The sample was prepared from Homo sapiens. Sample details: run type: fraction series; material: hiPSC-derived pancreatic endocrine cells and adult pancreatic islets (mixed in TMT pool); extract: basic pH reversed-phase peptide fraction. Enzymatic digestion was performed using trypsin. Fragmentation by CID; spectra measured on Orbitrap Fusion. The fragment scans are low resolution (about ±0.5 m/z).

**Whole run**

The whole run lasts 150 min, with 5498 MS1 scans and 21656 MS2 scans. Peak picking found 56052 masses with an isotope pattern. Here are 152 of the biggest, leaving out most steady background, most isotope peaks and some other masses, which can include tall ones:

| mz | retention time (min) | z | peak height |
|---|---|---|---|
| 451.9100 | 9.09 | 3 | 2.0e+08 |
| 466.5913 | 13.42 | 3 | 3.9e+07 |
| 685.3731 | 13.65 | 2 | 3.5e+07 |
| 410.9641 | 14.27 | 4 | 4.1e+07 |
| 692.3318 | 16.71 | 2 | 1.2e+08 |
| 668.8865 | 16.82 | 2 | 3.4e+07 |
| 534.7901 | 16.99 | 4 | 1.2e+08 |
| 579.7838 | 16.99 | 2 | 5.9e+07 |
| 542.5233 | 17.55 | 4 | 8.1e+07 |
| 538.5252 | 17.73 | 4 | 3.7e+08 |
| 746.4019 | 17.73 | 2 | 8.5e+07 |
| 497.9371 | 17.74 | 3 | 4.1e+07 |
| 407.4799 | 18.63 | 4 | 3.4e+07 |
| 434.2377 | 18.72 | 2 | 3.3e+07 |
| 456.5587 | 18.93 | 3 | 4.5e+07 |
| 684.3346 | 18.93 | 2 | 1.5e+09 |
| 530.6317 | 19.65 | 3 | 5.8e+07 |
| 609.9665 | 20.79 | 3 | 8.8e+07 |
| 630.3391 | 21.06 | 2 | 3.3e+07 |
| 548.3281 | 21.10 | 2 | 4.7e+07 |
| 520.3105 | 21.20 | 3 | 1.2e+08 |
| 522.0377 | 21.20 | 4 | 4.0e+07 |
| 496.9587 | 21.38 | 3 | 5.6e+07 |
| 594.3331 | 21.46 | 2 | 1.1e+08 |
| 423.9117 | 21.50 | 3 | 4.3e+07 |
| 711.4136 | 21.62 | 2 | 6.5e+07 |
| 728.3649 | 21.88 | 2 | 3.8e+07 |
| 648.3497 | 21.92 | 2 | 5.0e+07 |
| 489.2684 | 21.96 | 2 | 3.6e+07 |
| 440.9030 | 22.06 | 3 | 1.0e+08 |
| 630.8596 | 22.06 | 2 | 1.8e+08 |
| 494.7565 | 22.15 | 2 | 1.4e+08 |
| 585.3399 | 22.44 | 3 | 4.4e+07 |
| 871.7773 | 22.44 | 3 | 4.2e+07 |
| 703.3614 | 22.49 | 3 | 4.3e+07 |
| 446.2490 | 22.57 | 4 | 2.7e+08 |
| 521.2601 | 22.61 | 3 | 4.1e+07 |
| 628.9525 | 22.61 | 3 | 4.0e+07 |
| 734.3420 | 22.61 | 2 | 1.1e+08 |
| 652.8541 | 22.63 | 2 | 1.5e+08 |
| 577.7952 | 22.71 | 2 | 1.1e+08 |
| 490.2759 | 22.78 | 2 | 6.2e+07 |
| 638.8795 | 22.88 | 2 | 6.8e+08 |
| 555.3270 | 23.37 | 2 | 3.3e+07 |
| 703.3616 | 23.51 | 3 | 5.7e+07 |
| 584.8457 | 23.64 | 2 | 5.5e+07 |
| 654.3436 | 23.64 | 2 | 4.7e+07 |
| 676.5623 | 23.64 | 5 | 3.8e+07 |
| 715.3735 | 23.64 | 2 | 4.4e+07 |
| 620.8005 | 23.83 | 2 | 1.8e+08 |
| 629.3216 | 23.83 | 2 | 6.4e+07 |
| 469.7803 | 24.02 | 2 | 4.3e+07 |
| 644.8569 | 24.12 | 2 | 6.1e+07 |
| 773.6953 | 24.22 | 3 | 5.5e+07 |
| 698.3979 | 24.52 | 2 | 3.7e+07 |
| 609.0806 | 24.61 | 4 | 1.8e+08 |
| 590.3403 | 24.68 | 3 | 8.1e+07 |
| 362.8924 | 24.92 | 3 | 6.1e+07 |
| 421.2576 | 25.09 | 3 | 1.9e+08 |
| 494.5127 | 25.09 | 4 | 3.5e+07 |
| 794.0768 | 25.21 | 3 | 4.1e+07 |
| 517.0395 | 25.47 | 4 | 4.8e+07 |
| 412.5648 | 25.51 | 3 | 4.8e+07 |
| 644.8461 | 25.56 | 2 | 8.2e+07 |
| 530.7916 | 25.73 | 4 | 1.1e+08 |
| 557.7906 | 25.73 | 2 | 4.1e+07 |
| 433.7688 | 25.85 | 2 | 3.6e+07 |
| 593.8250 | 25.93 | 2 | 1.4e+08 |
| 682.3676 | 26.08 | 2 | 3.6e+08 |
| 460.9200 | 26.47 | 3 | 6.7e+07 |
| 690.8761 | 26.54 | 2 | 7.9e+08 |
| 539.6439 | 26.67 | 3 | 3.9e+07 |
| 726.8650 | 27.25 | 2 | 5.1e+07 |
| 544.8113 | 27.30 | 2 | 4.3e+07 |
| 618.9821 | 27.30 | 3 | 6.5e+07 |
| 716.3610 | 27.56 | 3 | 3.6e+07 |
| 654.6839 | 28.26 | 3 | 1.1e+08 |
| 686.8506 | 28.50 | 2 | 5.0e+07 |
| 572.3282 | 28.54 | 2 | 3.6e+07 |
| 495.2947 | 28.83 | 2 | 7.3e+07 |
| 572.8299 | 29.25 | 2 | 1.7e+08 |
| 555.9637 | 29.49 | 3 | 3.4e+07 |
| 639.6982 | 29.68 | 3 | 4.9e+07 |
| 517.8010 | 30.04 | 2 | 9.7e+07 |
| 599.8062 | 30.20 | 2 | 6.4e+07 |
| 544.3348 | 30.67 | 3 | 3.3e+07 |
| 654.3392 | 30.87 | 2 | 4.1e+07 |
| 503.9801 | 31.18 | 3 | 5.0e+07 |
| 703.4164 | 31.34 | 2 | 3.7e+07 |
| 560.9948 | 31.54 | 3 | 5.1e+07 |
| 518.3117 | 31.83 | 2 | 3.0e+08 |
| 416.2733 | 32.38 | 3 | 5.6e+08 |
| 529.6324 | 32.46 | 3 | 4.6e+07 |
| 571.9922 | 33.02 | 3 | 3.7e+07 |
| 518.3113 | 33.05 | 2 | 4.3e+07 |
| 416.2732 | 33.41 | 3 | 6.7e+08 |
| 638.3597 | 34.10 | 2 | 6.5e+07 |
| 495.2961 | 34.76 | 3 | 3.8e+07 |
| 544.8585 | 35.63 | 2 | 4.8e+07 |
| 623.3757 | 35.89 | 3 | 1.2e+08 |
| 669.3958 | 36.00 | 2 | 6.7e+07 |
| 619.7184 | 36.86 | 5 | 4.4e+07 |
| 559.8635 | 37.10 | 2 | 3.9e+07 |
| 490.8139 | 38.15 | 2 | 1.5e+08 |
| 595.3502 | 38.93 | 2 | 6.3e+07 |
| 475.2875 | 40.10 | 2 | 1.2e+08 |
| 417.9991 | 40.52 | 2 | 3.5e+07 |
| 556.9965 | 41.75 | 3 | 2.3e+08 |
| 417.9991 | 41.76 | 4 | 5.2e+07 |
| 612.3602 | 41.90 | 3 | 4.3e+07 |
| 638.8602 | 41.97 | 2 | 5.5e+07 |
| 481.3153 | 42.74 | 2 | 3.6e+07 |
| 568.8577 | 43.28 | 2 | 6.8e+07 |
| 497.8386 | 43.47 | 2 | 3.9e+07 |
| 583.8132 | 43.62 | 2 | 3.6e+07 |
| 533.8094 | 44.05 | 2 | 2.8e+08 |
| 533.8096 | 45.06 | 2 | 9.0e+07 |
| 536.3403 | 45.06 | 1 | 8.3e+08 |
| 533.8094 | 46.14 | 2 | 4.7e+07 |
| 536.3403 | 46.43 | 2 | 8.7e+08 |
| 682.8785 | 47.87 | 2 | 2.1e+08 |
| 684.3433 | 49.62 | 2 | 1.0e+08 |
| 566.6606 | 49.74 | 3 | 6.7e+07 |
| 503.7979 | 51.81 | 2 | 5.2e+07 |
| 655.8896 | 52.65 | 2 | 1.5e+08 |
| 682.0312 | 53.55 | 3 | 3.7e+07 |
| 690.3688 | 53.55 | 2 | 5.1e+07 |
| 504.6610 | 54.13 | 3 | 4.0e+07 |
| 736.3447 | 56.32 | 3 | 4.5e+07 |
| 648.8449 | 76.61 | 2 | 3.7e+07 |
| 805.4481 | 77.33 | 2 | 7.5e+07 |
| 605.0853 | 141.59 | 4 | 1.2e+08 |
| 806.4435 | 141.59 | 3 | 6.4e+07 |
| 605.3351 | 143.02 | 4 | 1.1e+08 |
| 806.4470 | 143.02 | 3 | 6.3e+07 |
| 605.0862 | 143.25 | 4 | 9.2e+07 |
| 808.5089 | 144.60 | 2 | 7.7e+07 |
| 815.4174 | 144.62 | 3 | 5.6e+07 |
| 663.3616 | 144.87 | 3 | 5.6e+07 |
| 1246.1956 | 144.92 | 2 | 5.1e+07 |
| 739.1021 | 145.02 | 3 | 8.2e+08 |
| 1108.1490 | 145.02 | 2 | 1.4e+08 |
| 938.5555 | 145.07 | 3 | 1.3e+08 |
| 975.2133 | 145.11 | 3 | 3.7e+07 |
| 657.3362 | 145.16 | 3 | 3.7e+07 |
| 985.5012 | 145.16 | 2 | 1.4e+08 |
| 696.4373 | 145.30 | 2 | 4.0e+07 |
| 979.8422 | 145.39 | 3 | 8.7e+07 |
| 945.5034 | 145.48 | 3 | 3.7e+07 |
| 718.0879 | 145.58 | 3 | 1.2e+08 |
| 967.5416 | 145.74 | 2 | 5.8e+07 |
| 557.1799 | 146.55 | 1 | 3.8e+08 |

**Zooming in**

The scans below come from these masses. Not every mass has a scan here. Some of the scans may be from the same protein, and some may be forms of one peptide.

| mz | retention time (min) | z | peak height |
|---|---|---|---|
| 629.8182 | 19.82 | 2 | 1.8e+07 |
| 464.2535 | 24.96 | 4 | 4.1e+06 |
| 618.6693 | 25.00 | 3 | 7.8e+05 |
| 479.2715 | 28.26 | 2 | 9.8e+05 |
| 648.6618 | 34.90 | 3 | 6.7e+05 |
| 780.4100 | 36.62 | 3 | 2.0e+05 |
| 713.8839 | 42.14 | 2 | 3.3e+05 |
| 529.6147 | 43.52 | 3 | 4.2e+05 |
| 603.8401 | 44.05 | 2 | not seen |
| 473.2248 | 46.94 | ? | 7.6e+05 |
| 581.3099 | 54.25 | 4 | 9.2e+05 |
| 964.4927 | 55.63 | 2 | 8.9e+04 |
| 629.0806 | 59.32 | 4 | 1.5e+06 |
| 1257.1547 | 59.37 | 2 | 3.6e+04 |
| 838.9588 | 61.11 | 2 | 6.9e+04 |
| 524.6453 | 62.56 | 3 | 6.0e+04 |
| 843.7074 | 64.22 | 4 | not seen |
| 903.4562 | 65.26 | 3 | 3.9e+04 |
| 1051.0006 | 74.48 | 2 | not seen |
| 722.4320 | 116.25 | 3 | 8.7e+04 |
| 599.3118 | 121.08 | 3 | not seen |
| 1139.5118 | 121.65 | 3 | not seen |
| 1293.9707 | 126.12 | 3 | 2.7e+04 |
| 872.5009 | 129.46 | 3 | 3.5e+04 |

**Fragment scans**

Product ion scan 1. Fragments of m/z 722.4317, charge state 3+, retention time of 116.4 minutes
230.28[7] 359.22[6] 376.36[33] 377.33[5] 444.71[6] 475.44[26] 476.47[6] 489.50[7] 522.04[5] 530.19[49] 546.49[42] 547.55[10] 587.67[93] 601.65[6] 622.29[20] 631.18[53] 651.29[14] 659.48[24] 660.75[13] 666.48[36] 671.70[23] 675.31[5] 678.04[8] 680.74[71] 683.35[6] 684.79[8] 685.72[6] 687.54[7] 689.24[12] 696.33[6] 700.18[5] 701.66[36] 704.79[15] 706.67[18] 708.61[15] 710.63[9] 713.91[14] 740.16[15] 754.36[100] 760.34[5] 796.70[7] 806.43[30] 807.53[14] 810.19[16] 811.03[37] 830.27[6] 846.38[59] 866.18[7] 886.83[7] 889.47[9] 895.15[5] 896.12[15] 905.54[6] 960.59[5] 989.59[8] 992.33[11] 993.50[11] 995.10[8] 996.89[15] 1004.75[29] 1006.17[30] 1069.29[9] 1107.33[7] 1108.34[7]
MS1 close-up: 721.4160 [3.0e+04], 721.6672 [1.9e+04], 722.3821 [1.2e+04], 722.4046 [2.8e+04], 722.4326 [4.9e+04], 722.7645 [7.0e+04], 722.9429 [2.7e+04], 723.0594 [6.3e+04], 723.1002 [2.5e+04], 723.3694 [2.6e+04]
Matches:
* (tmt)-K(tmt)EGGLDDSVFIAVK(tmt), high, 99%
From: PDZ domain-containing protein 8 (PDZD8, Q8NEN9)
Matched peaks:
754.36 → b10++
587.67 → b7++ or b1
680.74 → b9++
846.38 → b12++
631.18 → b8++
530.19 → b6++
546.49 → y3
376.36 → y1
806.43 → y5
475.44 → y2
659.48 → y4
671.70 → b9-H2O++
807.53 → y5 13C
547.55 → y3 13C
476.47 → y2 13C
905.54 → y6
377.33 → y1 13C

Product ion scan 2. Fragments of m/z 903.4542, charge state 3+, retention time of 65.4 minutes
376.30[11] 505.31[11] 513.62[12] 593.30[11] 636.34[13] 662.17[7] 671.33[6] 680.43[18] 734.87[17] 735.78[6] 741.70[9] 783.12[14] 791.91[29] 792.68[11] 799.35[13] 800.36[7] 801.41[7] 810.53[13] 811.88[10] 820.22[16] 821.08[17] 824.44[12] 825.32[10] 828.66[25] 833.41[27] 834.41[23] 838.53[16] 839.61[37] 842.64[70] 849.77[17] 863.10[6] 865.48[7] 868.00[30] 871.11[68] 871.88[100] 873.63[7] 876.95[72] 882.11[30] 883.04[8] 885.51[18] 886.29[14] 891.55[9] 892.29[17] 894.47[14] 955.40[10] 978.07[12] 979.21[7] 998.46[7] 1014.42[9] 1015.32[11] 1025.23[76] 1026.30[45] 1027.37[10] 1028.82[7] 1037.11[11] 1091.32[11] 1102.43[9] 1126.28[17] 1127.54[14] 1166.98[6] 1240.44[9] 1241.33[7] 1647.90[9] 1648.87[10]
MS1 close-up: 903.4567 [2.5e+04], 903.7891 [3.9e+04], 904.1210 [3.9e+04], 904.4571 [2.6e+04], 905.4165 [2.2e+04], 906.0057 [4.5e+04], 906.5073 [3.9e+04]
Matches:
* (tmt)-LHISPSNM(ox)TNQNTPEYMEK(tmt), high, 99%
From: Histone deacetylase 2 (HDAC2, Q92769)
Matched peaks:
1025.23 → y6
842.64 → b13++
1026.30 → y6 13C
882.11 → b14-H2O++ or b14-NH3++
791.91 → b12++
833.41 → b13-H2O++
734.87 → b11++
1126.28 → y7
636.34 → y3
799.35 → y4
593.30 → b3
376.30 → y1
505.31 → y2
1037.11 → b16++
1015.32 → y15++
955.40 → b15++
741.70 → y10++
1240.44 → y8
1102.43 → b17++
800.36 → y4 13C
865.48 → y12++
1241.33 → y8 13C
1166.98 → b18++

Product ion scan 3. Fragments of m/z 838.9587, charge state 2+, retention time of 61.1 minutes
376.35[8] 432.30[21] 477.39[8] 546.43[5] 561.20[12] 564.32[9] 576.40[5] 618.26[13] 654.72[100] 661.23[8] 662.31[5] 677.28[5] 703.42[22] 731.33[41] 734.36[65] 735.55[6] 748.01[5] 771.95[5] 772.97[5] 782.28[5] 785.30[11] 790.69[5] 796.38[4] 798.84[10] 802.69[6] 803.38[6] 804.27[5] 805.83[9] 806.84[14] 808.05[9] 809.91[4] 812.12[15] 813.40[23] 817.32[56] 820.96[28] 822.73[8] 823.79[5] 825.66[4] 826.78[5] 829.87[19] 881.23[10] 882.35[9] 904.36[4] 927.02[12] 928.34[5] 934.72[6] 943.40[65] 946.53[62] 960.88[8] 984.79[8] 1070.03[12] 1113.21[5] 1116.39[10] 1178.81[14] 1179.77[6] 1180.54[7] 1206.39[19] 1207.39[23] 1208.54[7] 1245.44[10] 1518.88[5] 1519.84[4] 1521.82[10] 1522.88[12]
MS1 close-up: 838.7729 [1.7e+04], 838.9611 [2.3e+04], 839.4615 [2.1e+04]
Matches:
* (tmt)-SDEGLPDGLSTK(tmt), high, 99%
From: RING finger protein 214 (RNF214, Q8ND24)
Matched peaks:
943.40 → b7
734.36 → y5
946.53 → y7
731.33 → b5
703.42 → a5
432.30 → b2
829.87 → precursor-H2O++
618.26 → b4
561.20 → b3
564.32 → y3
477.39 → y2
376.35 → y1
735.55 → y5 13C
677.28 → y4
546.43 → y3-H2O

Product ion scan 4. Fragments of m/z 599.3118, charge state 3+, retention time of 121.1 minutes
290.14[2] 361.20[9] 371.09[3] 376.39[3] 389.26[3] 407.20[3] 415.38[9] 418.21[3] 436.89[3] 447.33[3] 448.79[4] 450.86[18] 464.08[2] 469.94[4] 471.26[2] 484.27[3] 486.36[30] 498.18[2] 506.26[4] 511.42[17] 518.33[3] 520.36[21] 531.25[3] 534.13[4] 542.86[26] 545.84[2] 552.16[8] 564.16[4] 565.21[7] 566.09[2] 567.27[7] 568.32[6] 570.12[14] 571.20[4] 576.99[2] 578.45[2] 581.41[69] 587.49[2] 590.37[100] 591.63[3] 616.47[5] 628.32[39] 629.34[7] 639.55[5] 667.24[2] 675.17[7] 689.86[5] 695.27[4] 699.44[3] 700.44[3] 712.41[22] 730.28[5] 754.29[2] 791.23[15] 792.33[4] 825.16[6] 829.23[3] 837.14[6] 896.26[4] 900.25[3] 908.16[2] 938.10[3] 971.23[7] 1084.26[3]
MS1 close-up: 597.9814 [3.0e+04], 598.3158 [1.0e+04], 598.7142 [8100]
Matches:
* (tmt)-GLASGDVAAIFM(ox)ENR, fairly high, 90%
From: Long-chain fatty acid transport protein 4 (SLC27A4, Q6P1M0)
Matched peaks:
486.36 → b9++
542.86 → b10++
712.41 → y5 or b6-H2O
450.86 → b8++
415.38 → b7++
565.21 → y4
825.16 → y6
730.28 → b6
896.26 → y7
448.79 → y7++
418.21 → y3
484.27 → y8++
900.25 → b8
829.23 → b7
566.09 → y4 13C
471.26 → b3

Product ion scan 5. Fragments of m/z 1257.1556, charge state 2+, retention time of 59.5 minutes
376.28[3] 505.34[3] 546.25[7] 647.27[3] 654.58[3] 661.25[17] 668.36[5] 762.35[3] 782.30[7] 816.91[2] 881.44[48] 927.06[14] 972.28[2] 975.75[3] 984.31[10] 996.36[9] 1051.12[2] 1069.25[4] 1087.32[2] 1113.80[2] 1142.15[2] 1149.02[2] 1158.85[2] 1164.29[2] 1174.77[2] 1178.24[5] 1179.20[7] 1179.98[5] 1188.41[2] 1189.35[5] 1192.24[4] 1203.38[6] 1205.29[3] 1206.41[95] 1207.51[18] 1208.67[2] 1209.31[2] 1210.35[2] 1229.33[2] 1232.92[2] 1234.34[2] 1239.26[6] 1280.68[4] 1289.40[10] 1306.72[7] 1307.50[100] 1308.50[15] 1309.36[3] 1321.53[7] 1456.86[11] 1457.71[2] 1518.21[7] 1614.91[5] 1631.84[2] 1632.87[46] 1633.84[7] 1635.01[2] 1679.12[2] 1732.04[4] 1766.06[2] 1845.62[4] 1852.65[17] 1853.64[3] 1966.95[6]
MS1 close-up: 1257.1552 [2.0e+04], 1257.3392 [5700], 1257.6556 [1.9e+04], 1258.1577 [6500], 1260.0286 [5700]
Matches:
* (tmt)-GGSDDSSK(tmt)DPIDVNYEK(tmt), high, 99%
From: Poly [ADP-ribose] polymerase 1 (PARP1, P09874)
Matched peaks:
1307.50 → b9
1206.41 → y8
881.44 → y5
1632.87 → b12
1207.51 → y8 13C
661.25 → b5
1852.65 → y12
1308.50 → b9 13C
927.06 → y12++
984.31 → y13++
1289.40 → b9-H2O
996.36 → y6
782.30 → y4
1633.84 → b12 13C
546.25 → b4
1321.53 → y9
668.36 → y3
1845.62 → b14
1853.64 → y12 13C
376.28 → y1
505.34 → y2

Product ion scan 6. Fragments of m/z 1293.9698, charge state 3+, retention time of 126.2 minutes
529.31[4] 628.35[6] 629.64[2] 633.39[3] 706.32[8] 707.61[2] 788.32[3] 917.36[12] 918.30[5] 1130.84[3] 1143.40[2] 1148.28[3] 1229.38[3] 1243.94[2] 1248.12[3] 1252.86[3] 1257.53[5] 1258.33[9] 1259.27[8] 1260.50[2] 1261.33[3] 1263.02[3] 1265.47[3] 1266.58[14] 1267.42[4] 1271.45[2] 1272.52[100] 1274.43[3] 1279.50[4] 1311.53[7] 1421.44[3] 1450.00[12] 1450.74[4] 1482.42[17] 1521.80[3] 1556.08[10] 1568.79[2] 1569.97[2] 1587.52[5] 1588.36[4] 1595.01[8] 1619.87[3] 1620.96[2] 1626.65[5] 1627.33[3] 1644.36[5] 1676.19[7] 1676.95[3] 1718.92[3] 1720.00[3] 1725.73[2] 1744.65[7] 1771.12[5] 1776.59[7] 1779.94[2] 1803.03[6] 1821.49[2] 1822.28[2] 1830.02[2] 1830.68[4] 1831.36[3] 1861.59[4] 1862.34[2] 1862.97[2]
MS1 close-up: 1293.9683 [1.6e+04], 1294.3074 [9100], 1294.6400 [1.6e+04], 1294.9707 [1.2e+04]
Matches:
* (tmt)-VTVVC(cam)EPEDYVVVSTEM(ox)Q(deam)SSESK(tmt)DTSLETR, medium, 65%
* (tmt)-VTVVC(cam)EPEDYVVVSTEM(ox)QSSESK(tmt)DTSLETR picked at isotope +1, very low, 25%
From: Bifunctional purine biosynthesis protein ATIC (ATIC, P31939)
Matched peaks for the leading candidate:
1482.42 → y24++
917.36 → b6
1258.33 → b9
706.32 → y6
1259.27 → b9 13C
1311.53 → y21++
1676.19 → y27++
628.35 → b4
1803.03 → b28++
1626.65 → y26++
918.30 → b6 13C
529.31 → b3
788.32 → b5
1718.92 → b13
1619.87 → b12
1720.00 → b13 13C
633.39 → y9++
1265.47 → y9
1568.79 → y12
1569.97 → y12 13C
1143.40 → b8
1620.96 → b12 13C
1725.73 → y28++

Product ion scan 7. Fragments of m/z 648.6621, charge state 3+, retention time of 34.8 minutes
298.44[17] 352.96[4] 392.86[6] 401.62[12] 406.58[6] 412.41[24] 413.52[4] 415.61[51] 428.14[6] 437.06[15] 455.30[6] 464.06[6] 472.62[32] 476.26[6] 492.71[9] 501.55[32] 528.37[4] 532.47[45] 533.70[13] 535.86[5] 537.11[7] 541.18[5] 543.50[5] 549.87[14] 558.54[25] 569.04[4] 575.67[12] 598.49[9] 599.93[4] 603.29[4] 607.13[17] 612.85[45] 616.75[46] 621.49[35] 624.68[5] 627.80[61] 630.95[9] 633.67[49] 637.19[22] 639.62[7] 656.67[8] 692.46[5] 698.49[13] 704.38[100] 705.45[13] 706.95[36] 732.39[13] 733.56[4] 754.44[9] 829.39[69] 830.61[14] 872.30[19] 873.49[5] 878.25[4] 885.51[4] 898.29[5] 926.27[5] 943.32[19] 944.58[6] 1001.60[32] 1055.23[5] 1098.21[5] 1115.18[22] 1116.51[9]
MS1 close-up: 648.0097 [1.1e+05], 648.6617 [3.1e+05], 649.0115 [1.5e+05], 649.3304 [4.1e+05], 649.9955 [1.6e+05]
Matches:
* (tmt)-SSGNEPAENPVTPM(ox)LR, medium, 80%
* (tmt)-SSGNEPAENPVTP(ox)MLR, very low, 20%
From: Protein arginine methyltransferase NDUFAF7, mitochondrial (NDUFAF7, Q7L592)
Matched peaks for the leading candidate:
704.38 → b5
829.39 → y7
532.47 → y4
706.95 → b12++
1001.60 → b8
472.62 → y8++
501.55 → b8++
558.54 → b9++
943.32 → y8
872.30 → b7
607.13 → b10++
732.39 → y6
705.45 → b5 13C
656.67 → b11++
873.49 → b7 13C
885.51 → b15++
733.56 → y6 13C

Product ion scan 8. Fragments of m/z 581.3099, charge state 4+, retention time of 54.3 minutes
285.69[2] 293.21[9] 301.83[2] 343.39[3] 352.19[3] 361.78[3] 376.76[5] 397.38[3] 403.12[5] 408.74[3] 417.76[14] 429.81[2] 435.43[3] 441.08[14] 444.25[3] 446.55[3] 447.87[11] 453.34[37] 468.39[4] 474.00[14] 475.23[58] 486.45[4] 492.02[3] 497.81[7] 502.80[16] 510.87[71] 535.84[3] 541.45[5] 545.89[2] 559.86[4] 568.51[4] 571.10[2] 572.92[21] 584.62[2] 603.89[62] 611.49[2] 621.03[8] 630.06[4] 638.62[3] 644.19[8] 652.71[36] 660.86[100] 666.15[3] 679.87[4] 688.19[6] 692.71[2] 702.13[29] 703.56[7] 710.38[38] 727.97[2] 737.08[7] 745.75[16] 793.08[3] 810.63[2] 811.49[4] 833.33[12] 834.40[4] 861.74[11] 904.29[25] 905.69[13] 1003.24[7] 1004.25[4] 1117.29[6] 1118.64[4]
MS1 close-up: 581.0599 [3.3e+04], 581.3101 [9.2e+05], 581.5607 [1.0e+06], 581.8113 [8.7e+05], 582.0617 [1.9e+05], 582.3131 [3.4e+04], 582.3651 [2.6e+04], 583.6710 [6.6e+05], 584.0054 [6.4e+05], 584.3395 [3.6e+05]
Matches:
* (tmt)-QQTDMAVNWAGGLHHAK(tmt), high, 99%
From: Histone deacetylase 2 (HDAC2, Q92769)
Matched peaks:
660.86 → y10++
475.23 → y7++
710.38 → y11++
652.71 → b9++
702.13 → b4
904.29 → b6
745.75 → y12++
417.76 → y5++
833.33 → b5
1003.24 → b7
1117.29 → b8
1004.25 → b7 13C

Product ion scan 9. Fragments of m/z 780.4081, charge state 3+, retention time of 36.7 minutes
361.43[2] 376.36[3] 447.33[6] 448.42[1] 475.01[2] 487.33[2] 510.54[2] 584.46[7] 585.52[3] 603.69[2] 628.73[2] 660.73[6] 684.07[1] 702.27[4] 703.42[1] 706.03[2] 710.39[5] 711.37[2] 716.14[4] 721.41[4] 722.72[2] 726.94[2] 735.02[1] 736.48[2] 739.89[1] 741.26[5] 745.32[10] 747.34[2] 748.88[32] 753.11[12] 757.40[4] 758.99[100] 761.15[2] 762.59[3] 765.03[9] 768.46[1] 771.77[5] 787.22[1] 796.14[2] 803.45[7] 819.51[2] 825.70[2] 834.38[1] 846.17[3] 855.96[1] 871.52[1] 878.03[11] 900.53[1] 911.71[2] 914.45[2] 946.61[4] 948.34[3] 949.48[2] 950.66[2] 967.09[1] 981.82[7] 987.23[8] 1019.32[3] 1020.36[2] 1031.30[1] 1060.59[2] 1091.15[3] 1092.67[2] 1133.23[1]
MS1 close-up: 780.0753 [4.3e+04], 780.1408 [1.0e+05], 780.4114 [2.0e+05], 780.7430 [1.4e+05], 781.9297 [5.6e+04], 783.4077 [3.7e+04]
Matches:
* (tmt)-QQTDM(ox)AVNWAGGLHHAK(tmt) picked at isotope +1, fairly high, 95%
From: Histone deacetylase 2 (HDAC2, Q92769)
Matched peaks:
753.11 → b12++
878.03 → b14++
745.32 → y12++
584.46 → y3
447.33 → y2
721.41 → y4
946.61 → b15++
702.27 → b4
376.36 → y1
585.52 → y3 13C
703.42 → b4 13C
448.42 → y2 13C

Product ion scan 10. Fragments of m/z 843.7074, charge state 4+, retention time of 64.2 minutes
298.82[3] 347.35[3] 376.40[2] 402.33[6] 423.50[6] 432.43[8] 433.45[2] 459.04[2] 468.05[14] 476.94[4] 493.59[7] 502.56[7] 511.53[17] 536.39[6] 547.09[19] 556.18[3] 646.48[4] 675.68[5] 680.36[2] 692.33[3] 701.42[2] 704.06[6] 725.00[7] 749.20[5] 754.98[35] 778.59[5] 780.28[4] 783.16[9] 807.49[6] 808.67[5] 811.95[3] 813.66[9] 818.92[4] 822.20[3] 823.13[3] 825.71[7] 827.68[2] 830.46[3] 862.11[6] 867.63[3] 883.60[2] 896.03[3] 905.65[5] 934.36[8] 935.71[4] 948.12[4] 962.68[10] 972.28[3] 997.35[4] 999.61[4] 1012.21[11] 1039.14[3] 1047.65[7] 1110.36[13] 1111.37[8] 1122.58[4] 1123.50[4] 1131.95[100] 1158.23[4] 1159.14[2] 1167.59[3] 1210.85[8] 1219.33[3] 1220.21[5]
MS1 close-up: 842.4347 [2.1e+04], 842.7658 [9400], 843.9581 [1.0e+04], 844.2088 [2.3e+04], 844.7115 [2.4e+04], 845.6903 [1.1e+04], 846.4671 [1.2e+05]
Matches:
* (tmt)-ATPPPSTASAPAAVNSSASADK(tmt)PLSNM(ox)K(tmt), fairly high, 85%
* (tmt)-ATPPPSTASAPAAVNSSASADK(tmt)P(ox)LSNMK(tmt), very low, 15%
From: Poly [ADP-ribose] polymerase 1 (PARP1, P09874)
Matched peaks for the leading candidate:
1131.95 → y18++
754.98 → y18+++
1110.36 → b10
1012.21 → y15++
962.68 → y14++
783.16 → y10++
1210.85 → y20++ or b22-H2O++
934.36 → y6
1111.37 → b10 13C
1047.65 → y16++
402.33 → b2
780.28 → b6

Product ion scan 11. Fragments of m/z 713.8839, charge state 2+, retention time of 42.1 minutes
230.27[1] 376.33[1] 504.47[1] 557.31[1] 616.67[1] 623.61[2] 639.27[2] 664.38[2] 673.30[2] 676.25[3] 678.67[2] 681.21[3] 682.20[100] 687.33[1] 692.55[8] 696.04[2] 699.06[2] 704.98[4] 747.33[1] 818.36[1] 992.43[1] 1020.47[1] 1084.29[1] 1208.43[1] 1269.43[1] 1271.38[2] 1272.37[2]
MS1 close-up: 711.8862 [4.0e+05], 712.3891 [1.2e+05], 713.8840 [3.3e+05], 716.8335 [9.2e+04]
Matches:
* (tmt)-LC(cam)LM(ox)C(cam)QK(tmt), fairly high, 90%
From: RING finger protein 214 (RNF214, Q8ND24)
Matched peaks:
704.98 → precursor-H2O++
376.33 → y1

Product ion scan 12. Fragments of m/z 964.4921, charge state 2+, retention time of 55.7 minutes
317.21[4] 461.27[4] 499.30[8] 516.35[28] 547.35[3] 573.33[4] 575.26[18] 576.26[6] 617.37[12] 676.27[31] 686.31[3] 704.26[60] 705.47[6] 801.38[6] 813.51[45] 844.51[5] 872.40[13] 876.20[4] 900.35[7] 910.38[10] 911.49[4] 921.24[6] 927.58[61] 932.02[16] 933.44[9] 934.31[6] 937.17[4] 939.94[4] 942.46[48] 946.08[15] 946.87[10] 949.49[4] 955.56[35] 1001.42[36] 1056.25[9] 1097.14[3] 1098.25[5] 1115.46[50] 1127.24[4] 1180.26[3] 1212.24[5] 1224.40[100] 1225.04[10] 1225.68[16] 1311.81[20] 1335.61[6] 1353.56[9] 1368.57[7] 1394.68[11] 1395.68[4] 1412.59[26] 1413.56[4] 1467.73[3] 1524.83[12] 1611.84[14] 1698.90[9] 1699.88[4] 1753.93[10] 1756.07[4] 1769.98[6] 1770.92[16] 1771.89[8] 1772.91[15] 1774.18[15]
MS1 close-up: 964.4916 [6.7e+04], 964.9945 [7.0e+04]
Matches:
* (tmt)-SSGNEPAENPVTPMLR, high, 99%
From: Protein arginine methyltransferase NDUFAF7, mitochondrial (NDUFAF7, Q7L592)
Matched peaks:
1224.40 → y11
927.58 → y8
704.26 → b5
1115.46 → b9
813.51 → y7
1001.42 → b8
955.56 → precursor-H2O++
676.27 → a5
516.35 → y4
1412.59 → b12
1311.81 → b11
575.26 → b4
1611.84 → y15
872.40 → b7
1524.83 → y14
617.37 → y5
1394.68 → b12-H2O
910.38 → y8-NH3
1753.93 → b15
1353.56 → y12
1056.25 → y9
499.30 → y4-NH3
1335.61 → y12-H2O
576.26 → b4 13C
801.38 → b6
844.51 → a7
1413.56 → b12 13C
317.21 → b1
911.49 → y8-NH3 13C
461.27 → b3
1467.73 → y13
686.31 → b5-H2O
547.35 → a4

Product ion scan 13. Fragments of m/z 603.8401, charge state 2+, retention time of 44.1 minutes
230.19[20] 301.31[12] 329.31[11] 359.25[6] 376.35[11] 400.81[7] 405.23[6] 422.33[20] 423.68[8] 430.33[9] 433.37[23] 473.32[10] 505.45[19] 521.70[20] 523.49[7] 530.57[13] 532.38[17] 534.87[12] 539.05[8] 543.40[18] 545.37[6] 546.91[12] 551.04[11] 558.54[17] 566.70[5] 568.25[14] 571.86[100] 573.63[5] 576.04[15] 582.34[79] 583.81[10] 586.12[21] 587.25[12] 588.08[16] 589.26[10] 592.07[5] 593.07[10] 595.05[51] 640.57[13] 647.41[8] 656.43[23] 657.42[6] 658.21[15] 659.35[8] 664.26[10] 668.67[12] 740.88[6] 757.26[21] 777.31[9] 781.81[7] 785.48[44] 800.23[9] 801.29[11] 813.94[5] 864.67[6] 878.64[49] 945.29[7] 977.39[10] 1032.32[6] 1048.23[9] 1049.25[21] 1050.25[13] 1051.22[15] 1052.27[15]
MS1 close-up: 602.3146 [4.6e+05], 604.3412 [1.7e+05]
Matches:
* (tmt)-VTLLEC(cam)SR, high, 99%
From: PDZ domain-containing protein 8 (PDZD8, Q8NEN9)
Matched peaks:
595.05 → precursor-H2O++
878.64 → y7
785.48 → b5
656.43 → b4
422.33 → y3
543.40 → b3
301.31 → a1
329.31 → b1
664.26 → y5
430.33 → b2
777.31 → y6
405.23 → y3-NH3
657.42 → b4 13C

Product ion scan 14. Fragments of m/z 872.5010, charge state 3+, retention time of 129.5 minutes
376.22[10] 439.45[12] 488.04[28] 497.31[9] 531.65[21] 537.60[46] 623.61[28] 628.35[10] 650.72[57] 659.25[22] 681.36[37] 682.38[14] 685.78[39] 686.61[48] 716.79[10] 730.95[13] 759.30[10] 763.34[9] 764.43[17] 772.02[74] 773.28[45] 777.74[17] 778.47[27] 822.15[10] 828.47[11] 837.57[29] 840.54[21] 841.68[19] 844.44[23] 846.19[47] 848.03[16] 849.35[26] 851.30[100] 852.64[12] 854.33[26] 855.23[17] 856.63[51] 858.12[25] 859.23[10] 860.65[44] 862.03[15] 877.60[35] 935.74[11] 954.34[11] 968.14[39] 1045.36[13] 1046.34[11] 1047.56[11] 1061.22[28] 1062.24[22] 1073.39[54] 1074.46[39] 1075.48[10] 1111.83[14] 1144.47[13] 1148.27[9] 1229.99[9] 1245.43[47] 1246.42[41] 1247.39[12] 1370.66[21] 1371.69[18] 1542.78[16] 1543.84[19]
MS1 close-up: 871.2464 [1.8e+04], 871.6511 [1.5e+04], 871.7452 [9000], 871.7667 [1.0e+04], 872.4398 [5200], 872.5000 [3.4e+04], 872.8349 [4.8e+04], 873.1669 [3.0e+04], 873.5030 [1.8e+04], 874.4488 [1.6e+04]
Matches:
* (tmt)-RPLPALPVPEAPSPSPVPSPAPGR, fairly high, 90%
From: Embryonal Fyn-associated substrate (EFS, O43281)
Matched peaks:
772.02 → y16++
650.72 → b10++
1073.39 → b8
1245.43 → y13
537.60 → b8++
1246.42 → y13 13C
968.14 → b17++
685.78 → b11++
1074.46 → b8 13C
681.36 → y7
877.60 → b6 or y9
623.61 → y13++
488.04 → b7++
659.25 → y14++
1370.66 → b11
1543.84 → y16 13C
1371.69 → b11 13C
764.43 → b5
777.74 → b13++
1542.78 → y16
682.38 → y7 13C
1144.47 → b21++
439.45 → b6++ or y9++
497.31 → y5

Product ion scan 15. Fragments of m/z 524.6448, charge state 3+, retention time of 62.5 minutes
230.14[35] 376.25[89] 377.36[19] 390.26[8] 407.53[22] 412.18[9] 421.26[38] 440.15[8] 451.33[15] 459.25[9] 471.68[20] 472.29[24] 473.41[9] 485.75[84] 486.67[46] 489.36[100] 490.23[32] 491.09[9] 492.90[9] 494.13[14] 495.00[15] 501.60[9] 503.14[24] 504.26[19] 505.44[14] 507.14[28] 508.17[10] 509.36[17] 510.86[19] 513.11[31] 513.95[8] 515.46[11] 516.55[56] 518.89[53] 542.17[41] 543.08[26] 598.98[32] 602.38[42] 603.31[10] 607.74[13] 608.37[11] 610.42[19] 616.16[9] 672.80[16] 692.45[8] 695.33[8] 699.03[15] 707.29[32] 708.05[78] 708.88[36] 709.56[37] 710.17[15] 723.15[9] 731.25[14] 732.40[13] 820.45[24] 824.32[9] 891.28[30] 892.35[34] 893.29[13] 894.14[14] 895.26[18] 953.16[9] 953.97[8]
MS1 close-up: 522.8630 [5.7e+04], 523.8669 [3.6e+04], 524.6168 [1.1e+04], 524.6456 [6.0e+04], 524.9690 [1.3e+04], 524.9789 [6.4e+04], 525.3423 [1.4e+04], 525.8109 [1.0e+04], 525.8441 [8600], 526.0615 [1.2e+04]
Matches:
* (tmt)-RYYEELLK(tmt), high, 98%
From: Protein FAM91A1 (FAM91A1, Q658Y4)
Matched peaks:
489.36 → y2
376.25 → y1
485.75 → b5++
518.89 → precursor-H2O+++
602.38 → y3
542.17 → b6++
421.26 → b4++
490.23 → y2 13C
598.98 → b7++
472.29 → y2-NH3
377.36 → y1 13C
603.31 → y3 13C
473.41 → y2-NH3 13C
695.33 → b3-NH3

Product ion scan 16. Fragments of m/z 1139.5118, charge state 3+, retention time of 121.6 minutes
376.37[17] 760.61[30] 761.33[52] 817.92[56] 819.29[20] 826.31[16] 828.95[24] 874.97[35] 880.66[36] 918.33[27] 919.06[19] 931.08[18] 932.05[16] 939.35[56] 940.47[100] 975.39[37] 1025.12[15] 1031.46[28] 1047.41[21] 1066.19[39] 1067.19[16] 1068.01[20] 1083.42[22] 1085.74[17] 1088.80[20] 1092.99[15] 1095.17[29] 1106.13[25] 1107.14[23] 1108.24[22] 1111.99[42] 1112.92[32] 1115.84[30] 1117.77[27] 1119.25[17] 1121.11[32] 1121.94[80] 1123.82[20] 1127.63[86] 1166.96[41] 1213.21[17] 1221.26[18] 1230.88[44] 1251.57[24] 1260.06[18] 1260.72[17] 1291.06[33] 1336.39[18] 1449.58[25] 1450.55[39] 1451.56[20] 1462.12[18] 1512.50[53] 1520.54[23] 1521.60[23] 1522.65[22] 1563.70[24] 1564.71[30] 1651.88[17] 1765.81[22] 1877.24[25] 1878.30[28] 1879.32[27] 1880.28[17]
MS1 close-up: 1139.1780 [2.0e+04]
Matches: none found

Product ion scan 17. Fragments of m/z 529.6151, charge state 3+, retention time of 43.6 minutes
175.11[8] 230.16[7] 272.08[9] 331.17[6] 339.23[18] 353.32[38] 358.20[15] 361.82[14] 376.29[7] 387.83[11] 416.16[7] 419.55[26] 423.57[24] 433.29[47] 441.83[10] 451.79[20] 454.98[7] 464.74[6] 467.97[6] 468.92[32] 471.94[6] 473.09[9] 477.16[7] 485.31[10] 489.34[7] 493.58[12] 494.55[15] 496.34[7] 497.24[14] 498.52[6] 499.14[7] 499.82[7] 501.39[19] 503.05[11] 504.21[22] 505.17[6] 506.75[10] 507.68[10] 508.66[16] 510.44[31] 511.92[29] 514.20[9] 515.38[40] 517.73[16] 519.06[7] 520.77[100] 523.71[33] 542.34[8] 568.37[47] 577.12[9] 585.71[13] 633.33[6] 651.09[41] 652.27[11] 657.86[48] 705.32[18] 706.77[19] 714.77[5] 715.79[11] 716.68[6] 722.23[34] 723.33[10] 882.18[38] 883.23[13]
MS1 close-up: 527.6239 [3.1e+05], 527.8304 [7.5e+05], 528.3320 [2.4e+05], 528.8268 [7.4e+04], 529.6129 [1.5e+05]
Matches:
* (tmt)-QPLHC(cam)AFSLER, high, 99%
From: Netrin receptor UNC5D (UNC5D, Q6UXZ4)
Matched peaks:
568.37 → b3
433.29 → b5++
651.09 → y5
353.32 → b4++
882.18 → y7
722.23 → y6
523.71 → precursor-H2O+++
468.92 → b6++
510.44 → y8++
504.21 → y4
706.77 → b10++
705.32 → b4
358.20 → b1
361.82 → y6++
883.23 → y7 13C
585.71 → b8++
652.27 → y5 13C
723.33 → y6 13C
441.83 → y7++
542.34 → b7++
175.11 → y1
505.17 → y4 13C

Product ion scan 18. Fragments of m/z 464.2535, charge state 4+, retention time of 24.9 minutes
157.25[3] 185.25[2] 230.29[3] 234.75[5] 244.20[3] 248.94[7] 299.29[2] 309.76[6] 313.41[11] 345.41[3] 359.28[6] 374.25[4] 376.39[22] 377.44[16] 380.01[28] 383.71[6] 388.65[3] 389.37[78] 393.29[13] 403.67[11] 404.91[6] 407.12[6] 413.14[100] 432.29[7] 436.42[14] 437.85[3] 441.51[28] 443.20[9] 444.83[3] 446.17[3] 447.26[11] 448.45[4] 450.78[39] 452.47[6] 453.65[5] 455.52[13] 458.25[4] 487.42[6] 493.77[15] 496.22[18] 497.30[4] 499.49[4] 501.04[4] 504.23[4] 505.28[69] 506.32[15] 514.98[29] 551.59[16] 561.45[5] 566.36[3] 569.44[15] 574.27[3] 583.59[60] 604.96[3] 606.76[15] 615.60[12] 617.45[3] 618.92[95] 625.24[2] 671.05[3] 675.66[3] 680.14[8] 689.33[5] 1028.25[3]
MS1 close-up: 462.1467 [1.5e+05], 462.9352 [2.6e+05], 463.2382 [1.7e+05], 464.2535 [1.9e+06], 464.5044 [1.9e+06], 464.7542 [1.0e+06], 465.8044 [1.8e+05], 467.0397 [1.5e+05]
Matches:
* (tmt)-EHEQFQHAIEK(tmt), high, 99%
From: Triple functional domain protein (TRIO, O75962)
Matched peaks:
413.14 → b8+++
618.92 → b8++
389.37 → b7+++
505.28 → y2
583.59 → b7++
450.78 → b5++ or b9+++
514.98 → b6++
376.39 → y1
496.22 → b2
551.59 → y7++
606.76 → y8-NH3++ or y8-H2O++
506.32 → y2 13C
615.60 → y8++
313.41 → b3++
689.33 → y4
497.30 → b2 13C
625.24 → b3

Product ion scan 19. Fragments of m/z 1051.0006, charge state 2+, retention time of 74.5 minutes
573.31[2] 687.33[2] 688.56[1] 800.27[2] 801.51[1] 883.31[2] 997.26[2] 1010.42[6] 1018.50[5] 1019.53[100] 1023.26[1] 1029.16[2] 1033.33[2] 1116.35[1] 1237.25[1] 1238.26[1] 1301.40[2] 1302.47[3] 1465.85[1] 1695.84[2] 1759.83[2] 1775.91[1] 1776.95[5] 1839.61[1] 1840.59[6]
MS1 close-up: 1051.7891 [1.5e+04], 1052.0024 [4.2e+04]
Matches:
* (tmt)-ITENIGC(cam)VM(ox)TGMTADSR, low, 50%
* (tmt)-ITENIGC(cam)VMTGM(ox)TADSR, low, 40%
From: Proteasome subunit alpha type-6 (PSMA6, P60900)
Matched peaks for the leading candidate: no ion series assigned

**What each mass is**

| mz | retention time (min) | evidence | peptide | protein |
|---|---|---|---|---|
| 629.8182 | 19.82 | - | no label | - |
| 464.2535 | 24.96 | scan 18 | (tmt)-EHEQFQHAIEK(tmt) | TRIO |
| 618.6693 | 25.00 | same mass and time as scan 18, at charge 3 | (tmt)-EHEQFQHAIEK(tmt) | TRIO |
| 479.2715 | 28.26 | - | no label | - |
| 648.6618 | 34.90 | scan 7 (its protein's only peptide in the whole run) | (tmt)-SSGNEPAENPVTPM(ox)LR (site uncertain) | NDUFAF7 (rests on one peptide) |
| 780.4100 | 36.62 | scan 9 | (tmt)-QQTDM(ox)AVNWAGGLHHAK(tmt) picked at isotope +1 | HDAC2 |
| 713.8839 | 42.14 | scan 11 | (tmt)-LC(cam)LM(ox)C(cam)QK(tmt) | RNF214 |
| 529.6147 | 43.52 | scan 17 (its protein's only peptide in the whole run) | (tmt)-QPLHC(cam)AFSLER | UNC5D (rests on one peptide) |
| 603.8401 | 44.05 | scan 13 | (tmt)-VTLLEC(cam)SR | PDZD8 |
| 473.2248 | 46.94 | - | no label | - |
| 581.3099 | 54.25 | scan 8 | (tmt)-QQTDMAVNWAGGLHHAK(tmt) | HDAC2 |
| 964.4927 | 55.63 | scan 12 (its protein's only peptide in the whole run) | (tmt)-SSGNEPAENPVTPMLR | NDUFAF7 (rests on one peptide) |
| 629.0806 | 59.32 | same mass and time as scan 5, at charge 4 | (tmt)-GGSDDSSK(tmt)DPIDVNYEK(tmt) | PARP1 |
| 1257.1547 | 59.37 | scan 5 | (tmt)-GGSDDSSK(tmt)DPIDVNYEK(tmt) | PARP1 |
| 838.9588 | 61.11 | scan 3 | (tmt)-SDEGLPDGLSTK(tmt) | RNF214 |
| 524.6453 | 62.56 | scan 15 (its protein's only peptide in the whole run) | (tmt)-RYYEELLK(tmt) | FAM91A1 (rests on one peptide) |
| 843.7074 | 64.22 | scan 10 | (tmt)-ATPPPSTASAPAAVNSSASADK(tmt)PLSNM(ox)K(tmt) (site uncertain) | PARP1 |
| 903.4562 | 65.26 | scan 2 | (tmt)-LHISPSNM(ox)TNQNTPEYMEK(tmt) | HDAC2 |
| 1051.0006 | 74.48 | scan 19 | (tmt)-ITENIGC(cam)VM(ox)TGMTADSR (site uncertain) | PSMA6 |
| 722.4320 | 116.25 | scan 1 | (tmt)-K(tmt)EGGLDDSVFIAVK(tmt) | PDZD8 |
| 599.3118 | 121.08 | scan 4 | (tmt)-GLASGDVAAIFM(ox)ENR | SLC27A4 |
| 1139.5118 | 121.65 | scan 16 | no label | - |
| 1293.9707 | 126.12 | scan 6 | (tmt)-VTVVC(cam)EPEDYVVVSTEM(ox)Q(deam)SSESK(tmt)DTSLETR (uncertain) | ATIC |
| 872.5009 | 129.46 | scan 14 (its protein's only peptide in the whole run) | (tmt)-RPLPALPVPEAPSPSPVPSPAPGR | EFS (rests on one peptide) |

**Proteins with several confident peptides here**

- Scans 1 and 13: 2 peptides of PDZ domain-containing protein 8 (PDZD8, Q8NEN9). These scans cover residues 325-332 and 1004-1017 of its 1154 residues.
- Scans 2, 8 and 9: 2 peptides of Histone deacetylase 2 (HDAC2, Q92769). These scans cover residues 128-144 and 344-362 of its 488 residues.
- Scans 3 and 11: 2 peptides of RING finger protein 214 (RNF214, Q8ND24). These scans cover residues 27-38 and 657-663 of its 703 residues.
- Scans 5 and 10: 2 peptides of Poly [ADP-ribose] polymerase 1 (PARP1, P09874). These scans cover residues 367-394 and 780-796 of its 1014 residues.